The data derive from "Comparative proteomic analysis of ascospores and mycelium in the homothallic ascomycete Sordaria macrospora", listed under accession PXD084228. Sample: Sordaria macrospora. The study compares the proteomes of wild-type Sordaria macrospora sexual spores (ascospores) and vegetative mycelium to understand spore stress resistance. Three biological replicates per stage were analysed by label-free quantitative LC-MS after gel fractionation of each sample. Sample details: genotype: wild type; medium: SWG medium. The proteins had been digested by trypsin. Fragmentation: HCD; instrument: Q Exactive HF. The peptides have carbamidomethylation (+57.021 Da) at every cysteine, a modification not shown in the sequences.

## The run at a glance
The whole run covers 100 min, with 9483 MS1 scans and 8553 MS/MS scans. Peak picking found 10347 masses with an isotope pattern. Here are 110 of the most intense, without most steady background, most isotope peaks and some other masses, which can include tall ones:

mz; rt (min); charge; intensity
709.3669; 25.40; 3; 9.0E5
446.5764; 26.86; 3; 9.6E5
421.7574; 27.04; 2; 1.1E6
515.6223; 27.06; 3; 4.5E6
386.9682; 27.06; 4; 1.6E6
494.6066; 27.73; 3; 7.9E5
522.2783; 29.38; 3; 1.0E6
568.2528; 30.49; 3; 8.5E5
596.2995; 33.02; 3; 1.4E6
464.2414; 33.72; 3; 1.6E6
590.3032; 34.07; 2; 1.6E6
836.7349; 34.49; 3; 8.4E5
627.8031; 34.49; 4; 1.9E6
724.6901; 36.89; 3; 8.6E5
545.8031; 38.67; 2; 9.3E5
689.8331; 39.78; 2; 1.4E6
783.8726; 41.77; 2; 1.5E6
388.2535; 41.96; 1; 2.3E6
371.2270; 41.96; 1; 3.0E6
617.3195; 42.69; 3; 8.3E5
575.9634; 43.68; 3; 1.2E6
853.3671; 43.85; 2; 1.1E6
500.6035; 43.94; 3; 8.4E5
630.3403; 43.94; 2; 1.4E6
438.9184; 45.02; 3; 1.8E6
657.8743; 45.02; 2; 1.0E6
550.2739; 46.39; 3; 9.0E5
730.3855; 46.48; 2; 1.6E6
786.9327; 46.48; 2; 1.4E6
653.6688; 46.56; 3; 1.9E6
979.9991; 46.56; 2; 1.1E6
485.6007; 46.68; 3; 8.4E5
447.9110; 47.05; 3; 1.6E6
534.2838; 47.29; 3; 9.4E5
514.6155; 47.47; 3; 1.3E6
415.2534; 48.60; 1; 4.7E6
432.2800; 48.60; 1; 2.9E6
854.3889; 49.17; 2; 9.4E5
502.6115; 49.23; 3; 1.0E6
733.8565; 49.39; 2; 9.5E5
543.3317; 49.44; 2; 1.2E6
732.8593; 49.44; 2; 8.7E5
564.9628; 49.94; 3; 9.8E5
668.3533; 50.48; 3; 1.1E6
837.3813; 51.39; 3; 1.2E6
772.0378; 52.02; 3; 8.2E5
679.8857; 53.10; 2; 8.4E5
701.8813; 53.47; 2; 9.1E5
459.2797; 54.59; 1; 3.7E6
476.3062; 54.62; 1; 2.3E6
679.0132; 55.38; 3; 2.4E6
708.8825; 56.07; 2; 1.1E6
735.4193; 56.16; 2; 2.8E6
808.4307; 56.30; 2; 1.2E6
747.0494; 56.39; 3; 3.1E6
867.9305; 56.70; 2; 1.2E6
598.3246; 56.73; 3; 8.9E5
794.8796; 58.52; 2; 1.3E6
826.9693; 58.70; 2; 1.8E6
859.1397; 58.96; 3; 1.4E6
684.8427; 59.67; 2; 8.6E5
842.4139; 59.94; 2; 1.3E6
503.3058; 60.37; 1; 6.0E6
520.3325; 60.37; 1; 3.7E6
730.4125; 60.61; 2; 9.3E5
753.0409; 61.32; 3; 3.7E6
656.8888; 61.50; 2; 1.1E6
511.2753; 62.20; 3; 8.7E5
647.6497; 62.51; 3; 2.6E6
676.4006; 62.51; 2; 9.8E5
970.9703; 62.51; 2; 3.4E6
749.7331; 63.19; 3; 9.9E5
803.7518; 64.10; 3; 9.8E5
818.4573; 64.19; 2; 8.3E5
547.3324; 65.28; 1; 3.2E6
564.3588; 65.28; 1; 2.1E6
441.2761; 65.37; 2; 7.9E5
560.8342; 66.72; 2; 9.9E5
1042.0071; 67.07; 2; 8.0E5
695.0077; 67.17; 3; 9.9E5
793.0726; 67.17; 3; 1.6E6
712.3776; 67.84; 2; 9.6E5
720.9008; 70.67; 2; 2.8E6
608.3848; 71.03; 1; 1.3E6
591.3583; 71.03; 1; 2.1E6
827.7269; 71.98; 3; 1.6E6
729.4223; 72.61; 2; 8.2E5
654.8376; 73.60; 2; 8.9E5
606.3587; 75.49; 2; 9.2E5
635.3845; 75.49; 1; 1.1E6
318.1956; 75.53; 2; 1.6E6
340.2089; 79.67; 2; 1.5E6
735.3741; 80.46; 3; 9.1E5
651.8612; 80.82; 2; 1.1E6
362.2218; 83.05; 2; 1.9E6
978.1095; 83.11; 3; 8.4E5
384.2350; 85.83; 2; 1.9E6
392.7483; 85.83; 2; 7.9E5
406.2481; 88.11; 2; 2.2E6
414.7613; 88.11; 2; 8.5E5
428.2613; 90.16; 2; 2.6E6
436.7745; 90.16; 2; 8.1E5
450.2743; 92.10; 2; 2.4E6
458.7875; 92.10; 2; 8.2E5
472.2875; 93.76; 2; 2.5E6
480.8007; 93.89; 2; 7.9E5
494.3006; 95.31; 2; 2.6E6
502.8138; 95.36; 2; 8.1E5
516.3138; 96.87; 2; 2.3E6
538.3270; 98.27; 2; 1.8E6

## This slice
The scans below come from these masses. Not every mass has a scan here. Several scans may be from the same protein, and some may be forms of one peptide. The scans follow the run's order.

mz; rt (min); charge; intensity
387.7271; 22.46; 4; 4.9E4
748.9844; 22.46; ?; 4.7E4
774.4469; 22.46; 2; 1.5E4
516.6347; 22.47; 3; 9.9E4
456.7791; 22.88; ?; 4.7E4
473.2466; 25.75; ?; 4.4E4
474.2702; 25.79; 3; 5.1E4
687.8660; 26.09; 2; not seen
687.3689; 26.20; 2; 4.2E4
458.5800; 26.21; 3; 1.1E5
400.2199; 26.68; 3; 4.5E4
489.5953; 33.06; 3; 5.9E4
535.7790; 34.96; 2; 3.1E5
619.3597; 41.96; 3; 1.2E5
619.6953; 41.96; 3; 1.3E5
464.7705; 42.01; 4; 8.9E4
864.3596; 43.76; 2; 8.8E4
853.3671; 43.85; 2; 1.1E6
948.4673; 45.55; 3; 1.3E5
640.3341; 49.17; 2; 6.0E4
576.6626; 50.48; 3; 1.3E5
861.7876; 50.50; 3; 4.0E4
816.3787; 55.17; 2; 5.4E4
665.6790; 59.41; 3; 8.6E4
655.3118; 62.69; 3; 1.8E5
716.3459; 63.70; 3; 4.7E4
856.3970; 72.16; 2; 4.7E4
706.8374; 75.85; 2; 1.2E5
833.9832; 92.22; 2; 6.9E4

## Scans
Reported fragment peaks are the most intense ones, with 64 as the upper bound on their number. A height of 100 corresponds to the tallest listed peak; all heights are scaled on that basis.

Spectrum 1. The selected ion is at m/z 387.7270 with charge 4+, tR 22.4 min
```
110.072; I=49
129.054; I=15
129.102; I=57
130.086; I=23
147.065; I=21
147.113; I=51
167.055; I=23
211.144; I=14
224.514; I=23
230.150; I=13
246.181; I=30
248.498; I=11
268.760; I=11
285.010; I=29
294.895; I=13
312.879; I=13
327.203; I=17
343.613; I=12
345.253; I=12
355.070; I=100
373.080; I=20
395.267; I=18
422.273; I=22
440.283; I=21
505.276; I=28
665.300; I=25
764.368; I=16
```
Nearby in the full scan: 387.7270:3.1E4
What each peak is: y1-H2O at 129.102, y1 at 147.113, Imm-H at 110.072, y2 at 246.181, y11++ at 505.276, y1-NH3 at 130.086, b4-H2O at 422.273, b4 at 440.283, b3 at 327.203, b2 at 230.150, y3 at 345.253
Match: KTPLVGGHEGAGVVVK, 90%

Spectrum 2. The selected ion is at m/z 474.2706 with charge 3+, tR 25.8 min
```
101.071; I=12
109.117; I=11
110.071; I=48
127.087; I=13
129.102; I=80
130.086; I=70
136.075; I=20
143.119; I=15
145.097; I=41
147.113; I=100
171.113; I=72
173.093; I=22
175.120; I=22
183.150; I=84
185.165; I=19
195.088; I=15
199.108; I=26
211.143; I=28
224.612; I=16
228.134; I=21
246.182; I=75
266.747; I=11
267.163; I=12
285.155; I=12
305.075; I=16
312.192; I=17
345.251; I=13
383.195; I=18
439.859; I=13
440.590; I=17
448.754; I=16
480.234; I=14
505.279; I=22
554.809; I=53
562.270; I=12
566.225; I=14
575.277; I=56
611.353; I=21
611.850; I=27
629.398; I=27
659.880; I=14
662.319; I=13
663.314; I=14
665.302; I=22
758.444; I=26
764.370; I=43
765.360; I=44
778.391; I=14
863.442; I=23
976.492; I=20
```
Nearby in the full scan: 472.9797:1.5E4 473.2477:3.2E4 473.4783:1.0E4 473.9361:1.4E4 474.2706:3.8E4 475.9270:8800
What each peak is: y1 at 147.113, internal-PL-CO at 183.150, y1-H2O at 129.102, y2 at 246.182, a2 at 171.113, y1-NH3 at 130.086, y12++ at 554.809, Imm-H at 110.071, internal-PL at 211.143, y13++ isotope at 611.850, y7 at 629.398, b2 at 199.108, y8 at 758.444, y11++ at 505.279, internal-AGV at 228.134, y13++ at 611.353, b11 at 976.492, b3 at 312.192, internal-GH at 195.088, y14++ at 659.880, y3 at 345.251, internal-GAGV at 285.155
Match: TPLVGGHEGAGVVVK with an M+1 precursor, 99%

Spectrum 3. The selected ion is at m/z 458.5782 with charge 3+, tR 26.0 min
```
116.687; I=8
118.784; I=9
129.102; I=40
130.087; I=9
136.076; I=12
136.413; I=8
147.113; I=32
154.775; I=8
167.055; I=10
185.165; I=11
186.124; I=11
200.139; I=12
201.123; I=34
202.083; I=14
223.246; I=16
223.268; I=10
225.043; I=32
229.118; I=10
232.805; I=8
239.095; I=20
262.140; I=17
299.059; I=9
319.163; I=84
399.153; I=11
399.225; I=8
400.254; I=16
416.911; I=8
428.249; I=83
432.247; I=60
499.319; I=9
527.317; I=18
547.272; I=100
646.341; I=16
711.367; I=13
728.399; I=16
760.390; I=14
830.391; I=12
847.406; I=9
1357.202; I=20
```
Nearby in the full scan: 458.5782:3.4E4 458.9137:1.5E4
What each peak is: y5 at 547.272, y3 at 319.163, b4 at 428.249, y4 at 432.247, y1-H2O at 129.102, internal-DI-CO at 201.123, y1 at 147.113, b5 at 527.317, y2 at 262.140, y6 at 646.341, a4 at 400.254, b7 at 728.399, y7 at 760.390, internal-SN at 202.083, b7-NH3 at 711.367, y8-NH3 at 830.391, b2 at 186.124, internal-DI at 229.118, y8 at 847.406, y1-NH3 at 130.087, internal-GELV at 399.225
Match: KGELVSNVDIGDK, 99%

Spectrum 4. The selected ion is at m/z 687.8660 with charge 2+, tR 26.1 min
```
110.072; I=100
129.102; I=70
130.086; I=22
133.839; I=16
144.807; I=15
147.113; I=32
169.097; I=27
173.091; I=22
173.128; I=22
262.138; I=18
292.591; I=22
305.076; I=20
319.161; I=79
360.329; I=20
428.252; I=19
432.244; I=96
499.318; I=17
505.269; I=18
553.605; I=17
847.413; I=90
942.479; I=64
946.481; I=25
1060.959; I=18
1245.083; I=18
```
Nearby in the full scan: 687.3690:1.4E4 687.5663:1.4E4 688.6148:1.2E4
What each peak is: y4 at 432.244, y8 at 847.413, y3 at 319.161, y1-H2O at 129.102, b9 at 942.479, y1 at 147.113, b2-NH3 at 169.097, y9 at 946.481, y1-NH3 at 130.086, b4 at 428.252, y2 at 262.138
Match: KGELVSNVDIGDK with an M+1 precursor, 99%

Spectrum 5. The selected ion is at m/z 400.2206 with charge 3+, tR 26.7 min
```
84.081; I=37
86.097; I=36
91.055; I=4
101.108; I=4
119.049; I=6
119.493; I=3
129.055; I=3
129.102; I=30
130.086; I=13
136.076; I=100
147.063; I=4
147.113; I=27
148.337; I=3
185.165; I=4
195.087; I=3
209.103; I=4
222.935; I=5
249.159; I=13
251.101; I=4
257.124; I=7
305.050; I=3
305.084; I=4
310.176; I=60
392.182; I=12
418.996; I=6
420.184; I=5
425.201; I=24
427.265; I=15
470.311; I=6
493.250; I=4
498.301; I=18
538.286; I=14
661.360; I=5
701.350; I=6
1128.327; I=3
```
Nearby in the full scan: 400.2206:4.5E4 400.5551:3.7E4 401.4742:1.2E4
What each peak is: Imm-Y at 136.076, y2 at 310.176, Imm-K-NH3 at 84.081, Imm-L/I at 86.097, y1-H2O at 129.102, y1 at 147.113, y3 at 425.201, b6 at 498.301, b5 at 427.265, y4 at 538.286, y1-NH3 at 130.086, internal-YID at 392.182, internal-GAGA at 257.124, y5 at 701.350, b7 at 661.360, a1 at 101.108
Match: KLGAGAYIDYK, 99%

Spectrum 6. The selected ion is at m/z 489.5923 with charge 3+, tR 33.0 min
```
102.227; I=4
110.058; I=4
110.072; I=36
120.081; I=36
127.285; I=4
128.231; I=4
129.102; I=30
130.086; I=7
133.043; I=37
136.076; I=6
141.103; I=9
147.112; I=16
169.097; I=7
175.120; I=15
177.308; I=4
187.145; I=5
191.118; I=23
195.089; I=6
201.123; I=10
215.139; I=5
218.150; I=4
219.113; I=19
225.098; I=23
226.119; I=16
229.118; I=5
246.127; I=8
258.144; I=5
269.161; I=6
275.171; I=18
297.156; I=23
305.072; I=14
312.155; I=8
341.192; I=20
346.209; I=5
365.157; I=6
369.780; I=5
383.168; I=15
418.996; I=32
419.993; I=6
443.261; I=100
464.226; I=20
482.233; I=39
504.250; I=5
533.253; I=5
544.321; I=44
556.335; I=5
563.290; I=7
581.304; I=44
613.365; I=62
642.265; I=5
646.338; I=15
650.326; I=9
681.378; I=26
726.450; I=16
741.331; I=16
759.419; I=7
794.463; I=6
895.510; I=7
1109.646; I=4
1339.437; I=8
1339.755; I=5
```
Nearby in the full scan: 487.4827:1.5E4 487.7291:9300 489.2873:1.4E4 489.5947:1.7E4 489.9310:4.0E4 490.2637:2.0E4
What each peak is: y5 at 443.261, y7 at 613.365, b6 at 581.304, b5 at 482.233, Imm-C(cam) at 133.043, Imm-H at 110.072, y1-H2O at 129.102, y14-H2O++ at 681.378, b2 at 225.098, internal-PAGA at 297.156, b5-H2O at 464.226, y3 at 275.171, y8 at 726.450, internal-PAG at 226.119, b7 at 741.331, y1 at 147.112, b4 at 383.168, y2-NH3 at 201.123, internal-PA-CO at 141.103, b6-H2O at 563.290, internal-PA at 169.097, y1-NH3 at 130.086, b4-H2O at 365.157, internal-HG at 195.089, y4 at 346.209, y3-NH3 at 258.144, y2 at 218.150
Match: SHGTVVCIGLPAGAK, 90%

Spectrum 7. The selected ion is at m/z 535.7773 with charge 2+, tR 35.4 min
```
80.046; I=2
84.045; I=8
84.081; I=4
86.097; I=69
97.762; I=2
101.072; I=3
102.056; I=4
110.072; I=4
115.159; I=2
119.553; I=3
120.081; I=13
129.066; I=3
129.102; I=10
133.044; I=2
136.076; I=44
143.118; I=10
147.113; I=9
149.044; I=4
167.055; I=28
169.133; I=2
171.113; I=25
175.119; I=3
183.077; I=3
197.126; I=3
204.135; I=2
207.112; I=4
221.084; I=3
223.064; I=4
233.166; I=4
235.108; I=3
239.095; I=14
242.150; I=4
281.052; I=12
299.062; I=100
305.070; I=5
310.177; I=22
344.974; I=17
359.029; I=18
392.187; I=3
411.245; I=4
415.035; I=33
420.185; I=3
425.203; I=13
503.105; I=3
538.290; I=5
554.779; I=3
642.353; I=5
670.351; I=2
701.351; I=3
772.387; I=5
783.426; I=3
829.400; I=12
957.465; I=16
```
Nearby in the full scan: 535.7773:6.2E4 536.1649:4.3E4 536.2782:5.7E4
Against scan 5, the neutral mass is about 128.10 Da lighter. Recurring here: that scan's y1, y2, y3, y4 and y5.
What each peak is: Imm-L/I at 86.097, Imm-Y at 136.076, b2 at 171.113, y2 at 310.177, y9 at 957.465, y3 at 425.203, y7 at 829.400, y1-H2O at 129.102, a2 at 143.118, y1 at 147.113, y4 at 538.290, y6 at 772.387, internal-AY-CO at 207.112, Imm-K-NH3 at 84.081, b3 at 242.150, internal-GA-CO at 101.072, internal-AY at 235.108, y5 at 701.351, internal-GA at 129.066
Match: LGAGAYIDYK, 99%

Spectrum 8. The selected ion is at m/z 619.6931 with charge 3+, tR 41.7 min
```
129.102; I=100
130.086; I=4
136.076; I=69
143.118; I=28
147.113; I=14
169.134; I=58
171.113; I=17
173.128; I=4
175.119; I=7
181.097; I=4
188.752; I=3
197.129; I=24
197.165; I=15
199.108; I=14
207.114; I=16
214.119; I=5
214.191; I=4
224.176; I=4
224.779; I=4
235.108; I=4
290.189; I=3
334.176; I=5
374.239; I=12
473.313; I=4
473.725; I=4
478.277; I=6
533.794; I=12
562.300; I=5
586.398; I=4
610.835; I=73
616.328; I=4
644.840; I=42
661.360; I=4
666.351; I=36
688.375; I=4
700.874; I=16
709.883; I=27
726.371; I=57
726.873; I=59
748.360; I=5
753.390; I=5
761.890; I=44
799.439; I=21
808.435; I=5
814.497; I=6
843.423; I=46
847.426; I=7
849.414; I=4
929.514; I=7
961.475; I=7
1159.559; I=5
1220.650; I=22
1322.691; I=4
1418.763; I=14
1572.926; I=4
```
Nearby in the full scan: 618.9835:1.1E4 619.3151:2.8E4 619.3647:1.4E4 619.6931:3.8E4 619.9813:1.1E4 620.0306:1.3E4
What each peak is: y1-H2O at 129.102, y11++ at 610.835, y13++ at 709.883, y11 at 1220.650, y15-NH3++ at 799.439, y13-H2O++ at 700.874, y13 at 1418.763, y1 at 147.113, y3 at 374.239, y9++ at 533.794, y8 at 929.514, y7 at 814.497, y10++ at 562.300, y12++ at 661.360, y5 at 586.398, y4 at 473.313, y1-NH3 at 130.086, a2 at 214.191, b2-H2O at 224.176
Match: KIPVPTPGHDEVLVNIK with an M+1 precursor, 99%

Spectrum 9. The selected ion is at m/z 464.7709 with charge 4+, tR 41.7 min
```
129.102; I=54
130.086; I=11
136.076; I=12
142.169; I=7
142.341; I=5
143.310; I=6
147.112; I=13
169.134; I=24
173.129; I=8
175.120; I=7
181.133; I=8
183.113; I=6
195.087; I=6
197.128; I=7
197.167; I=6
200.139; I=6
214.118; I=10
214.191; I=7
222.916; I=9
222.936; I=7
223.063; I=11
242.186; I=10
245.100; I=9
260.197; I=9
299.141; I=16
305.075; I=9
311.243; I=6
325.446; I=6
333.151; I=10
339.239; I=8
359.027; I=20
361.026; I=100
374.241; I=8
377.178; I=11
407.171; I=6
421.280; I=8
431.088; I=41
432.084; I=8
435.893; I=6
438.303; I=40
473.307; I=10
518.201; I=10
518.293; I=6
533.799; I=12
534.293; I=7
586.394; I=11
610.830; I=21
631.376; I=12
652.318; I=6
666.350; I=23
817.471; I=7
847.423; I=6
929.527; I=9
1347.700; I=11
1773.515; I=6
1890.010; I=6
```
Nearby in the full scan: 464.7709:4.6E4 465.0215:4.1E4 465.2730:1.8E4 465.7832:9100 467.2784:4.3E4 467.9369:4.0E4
What each peak is: y1-H2O at 129.102, b4 at 438.303, y11++ at 610.830, y1 at 147.112, y9++ at 533.799, y5 at 586.394, y1-NH3 at 130.086, y4 at 473.307, b2 at 242.186, y2 at 260.197, y8 at 929.527, b4-NH3 at 421.280, y3 at 374.241, b3 at 339.239, a2 at 214.191, a3 at 311.243
Match: KIPVPTPGHDEVLVNIK, 99%

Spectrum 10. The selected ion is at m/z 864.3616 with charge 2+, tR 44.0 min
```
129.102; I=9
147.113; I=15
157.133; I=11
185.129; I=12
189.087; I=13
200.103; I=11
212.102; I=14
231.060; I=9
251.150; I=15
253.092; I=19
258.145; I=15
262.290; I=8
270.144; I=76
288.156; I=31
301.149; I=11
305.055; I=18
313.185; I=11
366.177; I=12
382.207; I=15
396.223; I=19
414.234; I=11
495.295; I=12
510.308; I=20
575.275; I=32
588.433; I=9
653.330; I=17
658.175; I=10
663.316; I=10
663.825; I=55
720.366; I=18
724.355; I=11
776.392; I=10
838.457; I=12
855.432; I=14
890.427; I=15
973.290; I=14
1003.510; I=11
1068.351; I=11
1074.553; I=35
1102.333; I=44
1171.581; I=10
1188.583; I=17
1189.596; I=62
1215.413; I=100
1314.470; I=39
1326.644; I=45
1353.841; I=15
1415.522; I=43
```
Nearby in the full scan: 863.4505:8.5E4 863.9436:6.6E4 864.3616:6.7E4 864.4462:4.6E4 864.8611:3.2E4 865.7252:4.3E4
What each peak is: y10 at 1215.413, y9 at 1102.333, y12 at 1415.522, y11 at 1314.470, b4-H2O at 396.223, y8 at 973.290, b2 at 185.129, b5-H2O at 495.295, a2 at 157.133, internal-AQT at 301.149, b3 at 313.185, b4 at 414.234, y5 at 658.175
Match: IAQTVIEADEEEDDE with a sodium ion in place of a proton (+21.982 Da); the site is not settled, 90%

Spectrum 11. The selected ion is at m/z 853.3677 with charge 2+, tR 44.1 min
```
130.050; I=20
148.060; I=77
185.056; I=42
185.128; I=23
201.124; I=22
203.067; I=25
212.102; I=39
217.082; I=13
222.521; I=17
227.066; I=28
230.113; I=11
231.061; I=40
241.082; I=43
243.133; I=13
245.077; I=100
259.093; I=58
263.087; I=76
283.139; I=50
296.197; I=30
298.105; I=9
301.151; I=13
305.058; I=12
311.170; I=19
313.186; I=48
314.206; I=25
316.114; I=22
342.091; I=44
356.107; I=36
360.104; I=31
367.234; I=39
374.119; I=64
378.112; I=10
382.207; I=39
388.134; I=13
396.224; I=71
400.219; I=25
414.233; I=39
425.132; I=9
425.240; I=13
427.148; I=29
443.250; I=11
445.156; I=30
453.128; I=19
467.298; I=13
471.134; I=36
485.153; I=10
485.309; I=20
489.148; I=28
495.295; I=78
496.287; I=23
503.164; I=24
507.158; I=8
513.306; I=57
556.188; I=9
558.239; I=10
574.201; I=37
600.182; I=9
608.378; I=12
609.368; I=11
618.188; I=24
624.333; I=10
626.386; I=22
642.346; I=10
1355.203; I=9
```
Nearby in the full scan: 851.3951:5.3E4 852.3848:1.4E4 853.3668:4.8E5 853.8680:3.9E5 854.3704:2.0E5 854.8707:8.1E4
Relative to scan 10, the neutral mass is about 21.99 Da lighter. Recurring here: that scan's b2, b3 and b4.
What each peak is: y2-H2O at 245.077, b5-H2O at 495.295, y1 at 148.060, y2 at 263.087, b4-H2O at 396.224, internal-DEE at 374.119, b5 at 513.306, internal-AQT-H2O at 283.139, b3 at 313.186, b4 at 414.233, internal-DEE-H2O at 356.107, y3-H2O at 360.104, internal-EADE at 445.156, internal-TVI-H2O at 296.197, y4-H2O at 489.148, internal-TVI at 314.206, internal-AQTV at 400.219, y5-H2O at 618.188, internal-DEEE at 503.164, b2 at 185.128, b6 at 626.386, internal-EAD at 316.114, a5 at 485.309, y1-H2O at 130.050, internal-EEE at 388.134, internal-AQT at 301.151, b6-H2O at 608.378, b6-NH3 at 609.368, internal-TVIE at 443.250, y3 at 378.112, internal-EAD-H2O at 298.105, y4 at 507.158
Match: IAQTVIEADEEEDDE, 99%

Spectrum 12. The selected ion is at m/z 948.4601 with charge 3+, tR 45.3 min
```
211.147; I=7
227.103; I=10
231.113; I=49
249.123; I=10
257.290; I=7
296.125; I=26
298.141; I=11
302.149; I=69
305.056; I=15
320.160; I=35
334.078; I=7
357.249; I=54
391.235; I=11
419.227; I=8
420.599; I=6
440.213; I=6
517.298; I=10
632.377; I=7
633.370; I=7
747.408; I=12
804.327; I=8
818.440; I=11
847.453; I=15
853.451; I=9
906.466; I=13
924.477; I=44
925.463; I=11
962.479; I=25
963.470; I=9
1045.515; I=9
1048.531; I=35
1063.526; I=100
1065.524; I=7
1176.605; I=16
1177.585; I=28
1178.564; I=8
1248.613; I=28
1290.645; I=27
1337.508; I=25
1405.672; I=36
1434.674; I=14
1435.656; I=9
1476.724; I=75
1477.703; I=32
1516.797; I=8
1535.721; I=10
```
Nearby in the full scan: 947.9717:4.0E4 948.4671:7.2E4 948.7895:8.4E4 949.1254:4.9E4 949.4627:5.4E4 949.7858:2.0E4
What each peak is: y3 at 357.249, b9 at 924.477, y9 at 1048.531, y11 at 1248.613, y13 at 1434.674, b9-H2O at 906.466, y6 at 747.408, internal-PAE at 298.141, y7 at 818.440, y14 at 1535.721, y5 at 632.377, internal-PAEAA at 440.213
Match: ELNKPAEAAPESATGEAETEADFQPLK, 90%

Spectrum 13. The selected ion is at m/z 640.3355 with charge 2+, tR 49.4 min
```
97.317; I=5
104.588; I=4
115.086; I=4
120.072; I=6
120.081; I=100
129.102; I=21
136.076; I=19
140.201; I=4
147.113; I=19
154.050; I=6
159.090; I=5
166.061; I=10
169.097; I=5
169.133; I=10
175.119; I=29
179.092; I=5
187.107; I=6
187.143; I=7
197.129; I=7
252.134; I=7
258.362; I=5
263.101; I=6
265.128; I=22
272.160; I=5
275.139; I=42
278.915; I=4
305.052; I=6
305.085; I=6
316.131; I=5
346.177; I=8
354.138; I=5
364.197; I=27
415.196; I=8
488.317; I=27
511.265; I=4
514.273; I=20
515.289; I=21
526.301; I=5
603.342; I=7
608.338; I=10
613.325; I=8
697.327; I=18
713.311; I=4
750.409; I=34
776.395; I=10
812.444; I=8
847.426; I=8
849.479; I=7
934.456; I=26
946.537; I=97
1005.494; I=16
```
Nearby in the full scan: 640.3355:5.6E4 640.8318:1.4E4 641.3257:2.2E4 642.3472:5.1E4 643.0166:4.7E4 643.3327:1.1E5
What each peak is: Imm-F at 120.081, y8 at 946.537, y6 at 750.409, y1 at 175.119, y4 at 488.317, internal-PV-CO at 169.133, prec-CH4SO++ at 608.338, y7 at 849.479, y5 at 603.342, internal-PV at 197.129, b2 at 187.107, internal-FD at 263.101, b2-H2O at 169.097, b3-H2O at 316.131
Match: VSM[+15.9949]PVFDTVIR, 99%

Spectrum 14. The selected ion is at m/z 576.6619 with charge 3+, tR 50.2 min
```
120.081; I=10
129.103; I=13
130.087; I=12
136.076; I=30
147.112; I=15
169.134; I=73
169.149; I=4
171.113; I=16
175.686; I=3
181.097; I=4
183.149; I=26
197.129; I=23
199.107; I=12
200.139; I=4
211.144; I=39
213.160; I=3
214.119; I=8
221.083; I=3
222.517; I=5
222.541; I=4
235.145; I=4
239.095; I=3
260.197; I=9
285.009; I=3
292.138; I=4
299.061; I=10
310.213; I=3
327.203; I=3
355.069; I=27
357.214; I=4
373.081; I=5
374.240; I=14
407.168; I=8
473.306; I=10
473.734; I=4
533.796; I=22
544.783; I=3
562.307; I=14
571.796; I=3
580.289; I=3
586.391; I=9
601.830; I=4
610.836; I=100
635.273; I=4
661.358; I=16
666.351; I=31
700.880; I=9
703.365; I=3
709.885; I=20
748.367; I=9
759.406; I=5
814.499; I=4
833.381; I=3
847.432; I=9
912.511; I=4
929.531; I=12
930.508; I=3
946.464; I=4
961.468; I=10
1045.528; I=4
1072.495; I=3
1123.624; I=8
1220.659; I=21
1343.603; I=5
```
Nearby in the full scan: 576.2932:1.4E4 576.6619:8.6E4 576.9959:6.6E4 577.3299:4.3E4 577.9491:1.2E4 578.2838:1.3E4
Compared with scan 9, this peptide measures about 128.09 Da lighter. Shared peaks include that scan's y1, y2, y3, y4, y5, y8, y9++ and y11++. Moved by the same mass: scan 9's b3 to 211.144 (b2 here), b4 to 310.213 (b3 here).
What each peak is: y11++ at 610.836, internal-PV-CO at 169.134, b2 at 211.144, a2 at 183.149, internal-PV at 197.129, y9++ at 533.796, y11 at 1220.659, y13++ at 709.885, y12++ at 661.358, internal-PT-CO at 171.113, y1 at 147.112, y3 at 374.240, y10++ at 562.307, y1-H2O at 129.103, internal-PT at 199.107, y8 at 929.531, y1-NH3 at 130.087, y4 at 473.306, y13-H2O++ at 700.880, y5 at 586.391, y2 at 260.197, internal-PGHD at 407.168, internal-VN at 214.119, y10 at 1123.624, y7 at 814.499, y11-H2O++ at 601.830, y8-NH3 at 912.511, internal-PGH at 292.138, internal-PGHDEV at 635.273, y3-NH3 at 357.214, internal-PT-H2O at 181.097, b11++ at 571.796, internal-LVN at 327.203, b3 at 310.213, internal-VL at 213.160
Match: IPVPTPGHDEVLVNIK, 99%

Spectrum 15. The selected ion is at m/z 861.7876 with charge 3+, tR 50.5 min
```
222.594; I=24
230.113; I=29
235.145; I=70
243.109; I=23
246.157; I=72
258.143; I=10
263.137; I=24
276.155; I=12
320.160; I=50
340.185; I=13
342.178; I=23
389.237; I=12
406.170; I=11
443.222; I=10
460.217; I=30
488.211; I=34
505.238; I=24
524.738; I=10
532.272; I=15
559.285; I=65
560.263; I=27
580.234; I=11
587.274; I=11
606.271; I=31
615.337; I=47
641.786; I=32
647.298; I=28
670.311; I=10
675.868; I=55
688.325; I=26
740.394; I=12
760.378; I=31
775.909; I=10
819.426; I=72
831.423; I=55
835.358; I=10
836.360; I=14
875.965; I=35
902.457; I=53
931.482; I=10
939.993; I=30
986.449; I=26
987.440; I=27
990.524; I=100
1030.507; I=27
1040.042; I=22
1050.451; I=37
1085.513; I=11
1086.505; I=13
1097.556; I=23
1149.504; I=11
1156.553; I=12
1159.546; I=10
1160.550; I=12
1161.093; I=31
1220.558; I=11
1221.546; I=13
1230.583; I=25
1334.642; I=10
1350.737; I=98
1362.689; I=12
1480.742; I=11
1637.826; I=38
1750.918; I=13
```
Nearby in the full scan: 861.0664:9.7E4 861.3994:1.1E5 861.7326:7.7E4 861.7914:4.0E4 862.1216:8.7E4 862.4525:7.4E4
What each peak is: y18++ at 990.524, y12 at 1350.737, y15++ at 819.426, a2 at 235.145, y12++ at 675.868, b3 at 320.160, y5 at 615.337, y15 at 1637.826, y16++ at 875.965, b5-NH3 at 488.211, y22++ at 1161.093, y17++ at 939.993, internal-TQ at 230.113, b7-NH3 at 688.325, b5 at 505.238, b2 at 263.137, internal-GANV at 342.178, internal-GAN at 243.109, y19++ at 1040.042, y16 at 1750.918, internal-LPE at 340.185, y13++ at 740.394, y3 at 389.237, y2 at 276.155, internal-YGAN at 406.170, b6-NH3 at 587.274, internal-NVTQ at 443.222, y14++ at 775.909, y17-NH3++ at 931.482, y2-H2O at 258.143
Match: VYGANVTQISAEPGSRPQLPEIEK, 99%

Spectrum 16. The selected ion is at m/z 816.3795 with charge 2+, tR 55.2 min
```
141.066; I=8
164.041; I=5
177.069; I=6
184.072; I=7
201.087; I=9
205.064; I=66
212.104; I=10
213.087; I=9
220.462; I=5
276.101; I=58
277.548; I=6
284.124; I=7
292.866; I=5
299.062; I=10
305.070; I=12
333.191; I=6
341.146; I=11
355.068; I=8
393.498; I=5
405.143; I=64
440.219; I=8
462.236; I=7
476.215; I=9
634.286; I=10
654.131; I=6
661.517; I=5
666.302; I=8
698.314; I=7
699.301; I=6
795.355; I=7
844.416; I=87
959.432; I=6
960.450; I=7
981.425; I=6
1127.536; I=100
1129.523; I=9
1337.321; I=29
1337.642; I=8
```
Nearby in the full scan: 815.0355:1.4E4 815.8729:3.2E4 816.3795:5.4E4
What each peak is: -
Match: no peptide assigned

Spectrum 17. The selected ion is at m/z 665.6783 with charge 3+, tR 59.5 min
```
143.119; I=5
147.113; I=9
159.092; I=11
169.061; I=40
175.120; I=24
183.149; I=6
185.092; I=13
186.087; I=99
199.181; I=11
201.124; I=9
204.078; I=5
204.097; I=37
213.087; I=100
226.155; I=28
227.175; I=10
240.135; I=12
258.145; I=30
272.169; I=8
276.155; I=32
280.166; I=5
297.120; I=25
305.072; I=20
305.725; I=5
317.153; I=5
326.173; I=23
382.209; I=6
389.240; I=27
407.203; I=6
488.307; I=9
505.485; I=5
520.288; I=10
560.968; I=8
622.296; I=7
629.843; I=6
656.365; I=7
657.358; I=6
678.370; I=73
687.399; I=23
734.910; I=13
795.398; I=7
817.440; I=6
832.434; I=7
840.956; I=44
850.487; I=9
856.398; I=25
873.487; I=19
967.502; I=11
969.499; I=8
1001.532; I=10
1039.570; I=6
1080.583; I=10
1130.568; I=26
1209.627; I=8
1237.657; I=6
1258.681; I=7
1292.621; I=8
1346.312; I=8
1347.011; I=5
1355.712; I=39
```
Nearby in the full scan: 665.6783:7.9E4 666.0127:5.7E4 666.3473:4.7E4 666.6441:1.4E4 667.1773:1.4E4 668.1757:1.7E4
What each peak is: internal-PD at 213.087, internal-GQ at 186.087, y11++ at 678.370, y14++ at 840.956, b2-H2O at 169.061, y11 at 1355.712, y2 at 276.155, y2-H2O at 258.145, internal-PK at 226.155, y3 at 389.240, y9 at 1130.568, b3-H2O at 297.120, y6 at 687.399, internal-PDI at 326.173, y7 at 873.487, internal-PD-CO at 185.092, y12++ at 734.910, Imm-W at 159.092, y8 at 1001.532, y1 at 147.113, y4 at 488.307, y14+++ at 560.968, b14-NH3++ at 795.398, y14-NH3++ at 832.434, y10 at 1258.681, y10++ at 629.843
Match: [+42.0106]-SGQPDIPKEQWAQVIEK, 99%

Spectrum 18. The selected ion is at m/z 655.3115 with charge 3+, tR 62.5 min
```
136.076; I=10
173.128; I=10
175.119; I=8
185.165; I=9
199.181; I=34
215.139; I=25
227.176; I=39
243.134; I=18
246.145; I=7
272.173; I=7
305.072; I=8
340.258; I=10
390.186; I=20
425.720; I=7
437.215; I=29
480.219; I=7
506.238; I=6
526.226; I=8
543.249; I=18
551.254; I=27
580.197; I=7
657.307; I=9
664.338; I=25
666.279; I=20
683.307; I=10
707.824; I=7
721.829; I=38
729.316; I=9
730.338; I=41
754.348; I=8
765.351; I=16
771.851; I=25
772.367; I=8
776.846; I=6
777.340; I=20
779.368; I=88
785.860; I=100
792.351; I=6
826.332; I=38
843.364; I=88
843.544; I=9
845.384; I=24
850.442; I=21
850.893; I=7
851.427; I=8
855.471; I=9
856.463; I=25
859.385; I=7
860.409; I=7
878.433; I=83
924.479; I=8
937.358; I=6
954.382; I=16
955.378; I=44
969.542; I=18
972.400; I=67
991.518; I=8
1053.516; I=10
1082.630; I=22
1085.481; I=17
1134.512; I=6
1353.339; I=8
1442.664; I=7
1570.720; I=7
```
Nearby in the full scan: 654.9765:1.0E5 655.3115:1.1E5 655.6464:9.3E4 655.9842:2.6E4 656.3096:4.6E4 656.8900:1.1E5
What each peak is: -
Match: unidentified

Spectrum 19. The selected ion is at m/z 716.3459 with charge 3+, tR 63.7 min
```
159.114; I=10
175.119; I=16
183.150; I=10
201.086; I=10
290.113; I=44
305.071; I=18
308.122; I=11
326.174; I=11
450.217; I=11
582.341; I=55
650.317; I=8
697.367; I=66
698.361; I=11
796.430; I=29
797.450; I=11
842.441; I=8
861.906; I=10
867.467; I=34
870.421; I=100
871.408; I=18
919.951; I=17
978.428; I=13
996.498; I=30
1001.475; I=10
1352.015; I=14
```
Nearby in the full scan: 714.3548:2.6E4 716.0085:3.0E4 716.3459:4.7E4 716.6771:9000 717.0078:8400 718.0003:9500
What each peak is: y15++ at 870.421, y5 at 697.367, y4 at 582.341, b3-H2O at 290.113, y7 at 867.467, y8 at 996.498, y6 at 796.430, y16++ at 919.951, y1 at 175.119, b9 at 978.428, b3 at 308.122, y15-NH3++ at 861.906, y17++ at 1001.475, internal-AE at 201.086
Match: GSYVGNREDTAEAVDFFLR with an M+1 precursor, 99%

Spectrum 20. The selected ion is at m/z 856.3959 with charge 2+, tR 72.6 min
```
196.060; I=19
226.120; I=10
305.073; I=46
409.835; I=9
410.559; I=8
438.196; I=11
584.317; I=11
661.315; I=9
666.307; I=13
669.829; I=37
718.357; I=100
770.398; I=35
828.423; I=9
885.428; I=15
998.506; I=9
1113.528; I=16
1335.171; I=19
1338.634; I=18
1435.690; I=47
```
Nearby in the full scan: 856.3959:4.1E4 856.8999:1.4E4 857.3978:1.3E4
What each peak is: y11++ at 718.357, y11 at 1435.690, y10++ at 669.829, y5 at 770.398, y10 at 1338.634, y8 at 1113.528, y6 at 885.428, internal-PPQDID at 666.307, y4 at 584.317, internal-PPQD at 438.196, internal-PQ at 226.120, y7 at 998.506, y10-NH3++ at 661.315
Match: EM[+15.9949]PPQDIDWFYVR, 99%

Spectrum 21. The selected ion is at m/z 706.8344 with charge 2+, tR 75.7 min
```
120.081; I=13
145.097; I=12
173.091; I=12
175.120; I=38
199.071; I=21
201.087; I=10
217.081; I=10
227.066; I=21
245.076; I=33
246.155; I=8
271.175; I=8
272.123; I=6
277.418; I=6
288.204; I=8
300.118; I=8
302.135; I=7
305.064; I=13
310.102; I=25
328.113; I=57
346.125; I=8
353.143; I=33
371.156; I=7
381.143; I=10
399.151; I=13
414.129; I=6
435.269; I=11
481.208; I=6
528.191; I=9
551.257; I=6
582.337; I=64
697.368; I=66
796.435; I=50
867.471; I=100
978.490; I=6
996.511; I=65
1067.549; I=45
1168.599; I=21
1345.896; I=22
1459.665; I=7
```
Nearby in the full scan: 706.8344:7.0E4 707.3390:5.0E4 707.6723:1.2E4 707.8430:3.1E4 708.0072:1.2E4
What each peak is: y7 at 867.471, y5 at 697.368, y8 at 996.511, y4 at 582.337, b3-H2O at 328.113, y6 at 796.435, y9 at 1067.549, y1 at 175.120, b2 at 245.076, y10 at 1168.599, b2-H2O at 227.066, Imm-F at 120.081, b4-H2O at 399.151, internal-TA-CO at 145.097, internal-TA at 173.091, y3 at 435.269, a2 at 217.081, internal-AE at 201.087, b5-H2O at 528.191, b3 at 346.125, y2-NH3 at 271.175, y2 at 288.204, internal-TAE at 302.135, internal-AEA at 272.123, y8-H2O at 978.490
Match: EDTAEAVDFFLR, 99%

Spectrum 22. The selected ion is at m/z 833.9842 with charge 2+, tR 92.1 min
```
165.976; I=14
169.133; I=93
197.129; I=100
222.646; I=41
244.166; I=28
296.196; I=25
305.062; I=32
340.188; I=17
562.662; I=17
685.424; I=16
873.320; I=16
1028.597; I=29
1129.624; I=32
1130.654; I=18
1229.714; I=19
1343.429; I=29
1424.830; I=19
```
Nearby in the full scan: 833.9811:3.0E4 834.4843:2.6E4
What each peak is: y9 at 1028.597, y2 at 244.166, internal-PVV at 296.196, y13 at 1424.830, b3 at 340.188, y6 at 685.424
Match: [+42.0106]-SIPVVTTIELQSLPK, 90%

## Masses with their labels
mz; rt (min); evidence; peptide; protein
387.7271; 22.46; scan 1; KTPLVGGHEGAGVVVK; alcohol dehydrogenase (A0A8S8ZUQ5)
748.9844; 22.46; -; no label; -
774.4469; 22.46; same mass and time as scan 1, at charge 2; KTPLVGGHEGAGVVVK; alcohol dehydrogenase (A0A8S8ZUQ5)
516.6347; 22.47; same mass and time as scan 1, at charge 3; KTPLVGGHEGAGVVVK; alcohol dehydrogenase (A0A8S8ZUQ5)
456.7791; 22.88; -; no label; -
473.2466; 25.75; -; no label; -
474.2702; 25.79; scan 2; TPLVGGHEGAGVVVK with an M+1 precursor; alcohol dehydrogenase (A0A8S8ZUQ5)
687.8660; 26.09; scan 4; KGELVSNVDIGDK with an M+1 precursor; alcohol dehydrogenase (A0A8S8ZUQ5)
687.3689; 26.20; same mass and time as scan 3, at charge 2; KGELVSNVDIGDK; alcohol dehydrogenase (A0A8S8ZUQ5)
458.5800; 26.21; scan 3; KGELVSNVDIGDK; alcohol dehydrogenase (A0A8S8ZUQ5)
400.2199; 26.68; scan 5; KLGAGAYIDYK; alcohol dehydrogenase (A0A8S8ZUQ5)
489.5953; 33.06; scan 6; SHGTVVCIGLPAGAK; alcohol dehydrogenase (A0A8S8ZUQ5)
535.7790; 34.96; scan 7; LGAGAYIDYK; alcohol dehydrogenase (A0A8S8ZUQ5)
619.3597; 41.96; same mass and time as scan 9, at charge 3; KIPVPTPGHDEVLVNIK; alcohol dehydrogenase (A0A8S8ZUQ5)
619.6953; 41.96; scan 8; KIPVPTPGHDEVLVNIK with an M+1 precursor; alcohol dehydrogenase (A0A8S8ZUQ5)
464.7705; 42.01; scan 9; KIPVPTPGHDEVLVNIK; alcohol dehydrogenase (A0A8S8ZUQ5)
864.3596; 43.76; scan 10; IAQTVIEADEEEDDE + a sodium ion in place of a proton (+21.982 Da) (site open); 40S ribosomal protein S19 (A0A8S8ZGC6)
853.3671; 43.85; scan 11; IAQTVIEADEEEDDE; 40S ribosomal protein S19 (A0A8S8ZGC6)
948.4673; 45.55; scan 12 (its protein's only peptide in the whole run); ELNKPAEAAPESATGEAETEADFQPLK; aspartyl aminopeptidase (A0A8S8ZSI8) (rests on one peptide)
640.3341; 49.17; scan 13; VSM[+15.9949]PVFDTVIR; alcohol dehydrogenase (A0A8S8ZUQ5)
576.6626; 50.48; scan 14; IPVPTPGHDEVLVNIK; alcohol dehydrogenase (A0A8S8ZUQ5)
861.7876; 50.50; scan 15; VYGANVTQISAEPGSRPQLPEIEK; alanine--glyoxylate transaminase (A0A8S8ZFM6)
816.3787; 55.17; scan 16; no label; -
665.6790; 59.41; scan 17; [+42.0106]-SGQPDIPKEQWAQVIEK; alcohol dehydrogenase (A0A8S8ZUQ5)
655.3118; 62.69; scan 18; no label; -
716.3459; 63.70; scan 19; GSYVGNREDTAEAVDFFLR with an M+1 precursor; alcohol dehydrogenase (A0A8S8ZUQ5)
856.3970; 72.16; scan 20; EM[+15.9949]PPQDIDWFYVR; 40S ribosomal protein S19 (A0A8S8ZGC6)
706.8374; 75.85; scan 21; EDTAEAVDFFLR; alcohol dehydrogenase (A0A8S8ZUQ5)
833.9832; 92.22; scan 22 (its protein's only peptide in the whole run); [+42.0106]-SIPVVTTIELQSLPK; Phosphoribosylaminoimidazole-succinocarboxamide synthase (A0A8S8ZIL8) (rests on one peptide)

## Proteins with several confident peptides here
- Scans 1, 2, 3, 4, 5, 6, 7, 8, 9, 13, 14, 17, 19 and 21: 12 peptides of alcohol dehydrogenase (SMACR_05994, A0A8S8ZUQ5). These scans cover residues 2-18, 26-42, 63-91, 216-226, 267-292 and 298-316 of its 353 residues.
- Scans 10, 11 and 20: 2 peptides of 40S ribosomal protein S19 (SMACR_02105, A0A8S8ZGC6). These scans cover residues 45-57 and 136-150 of its 150 residues.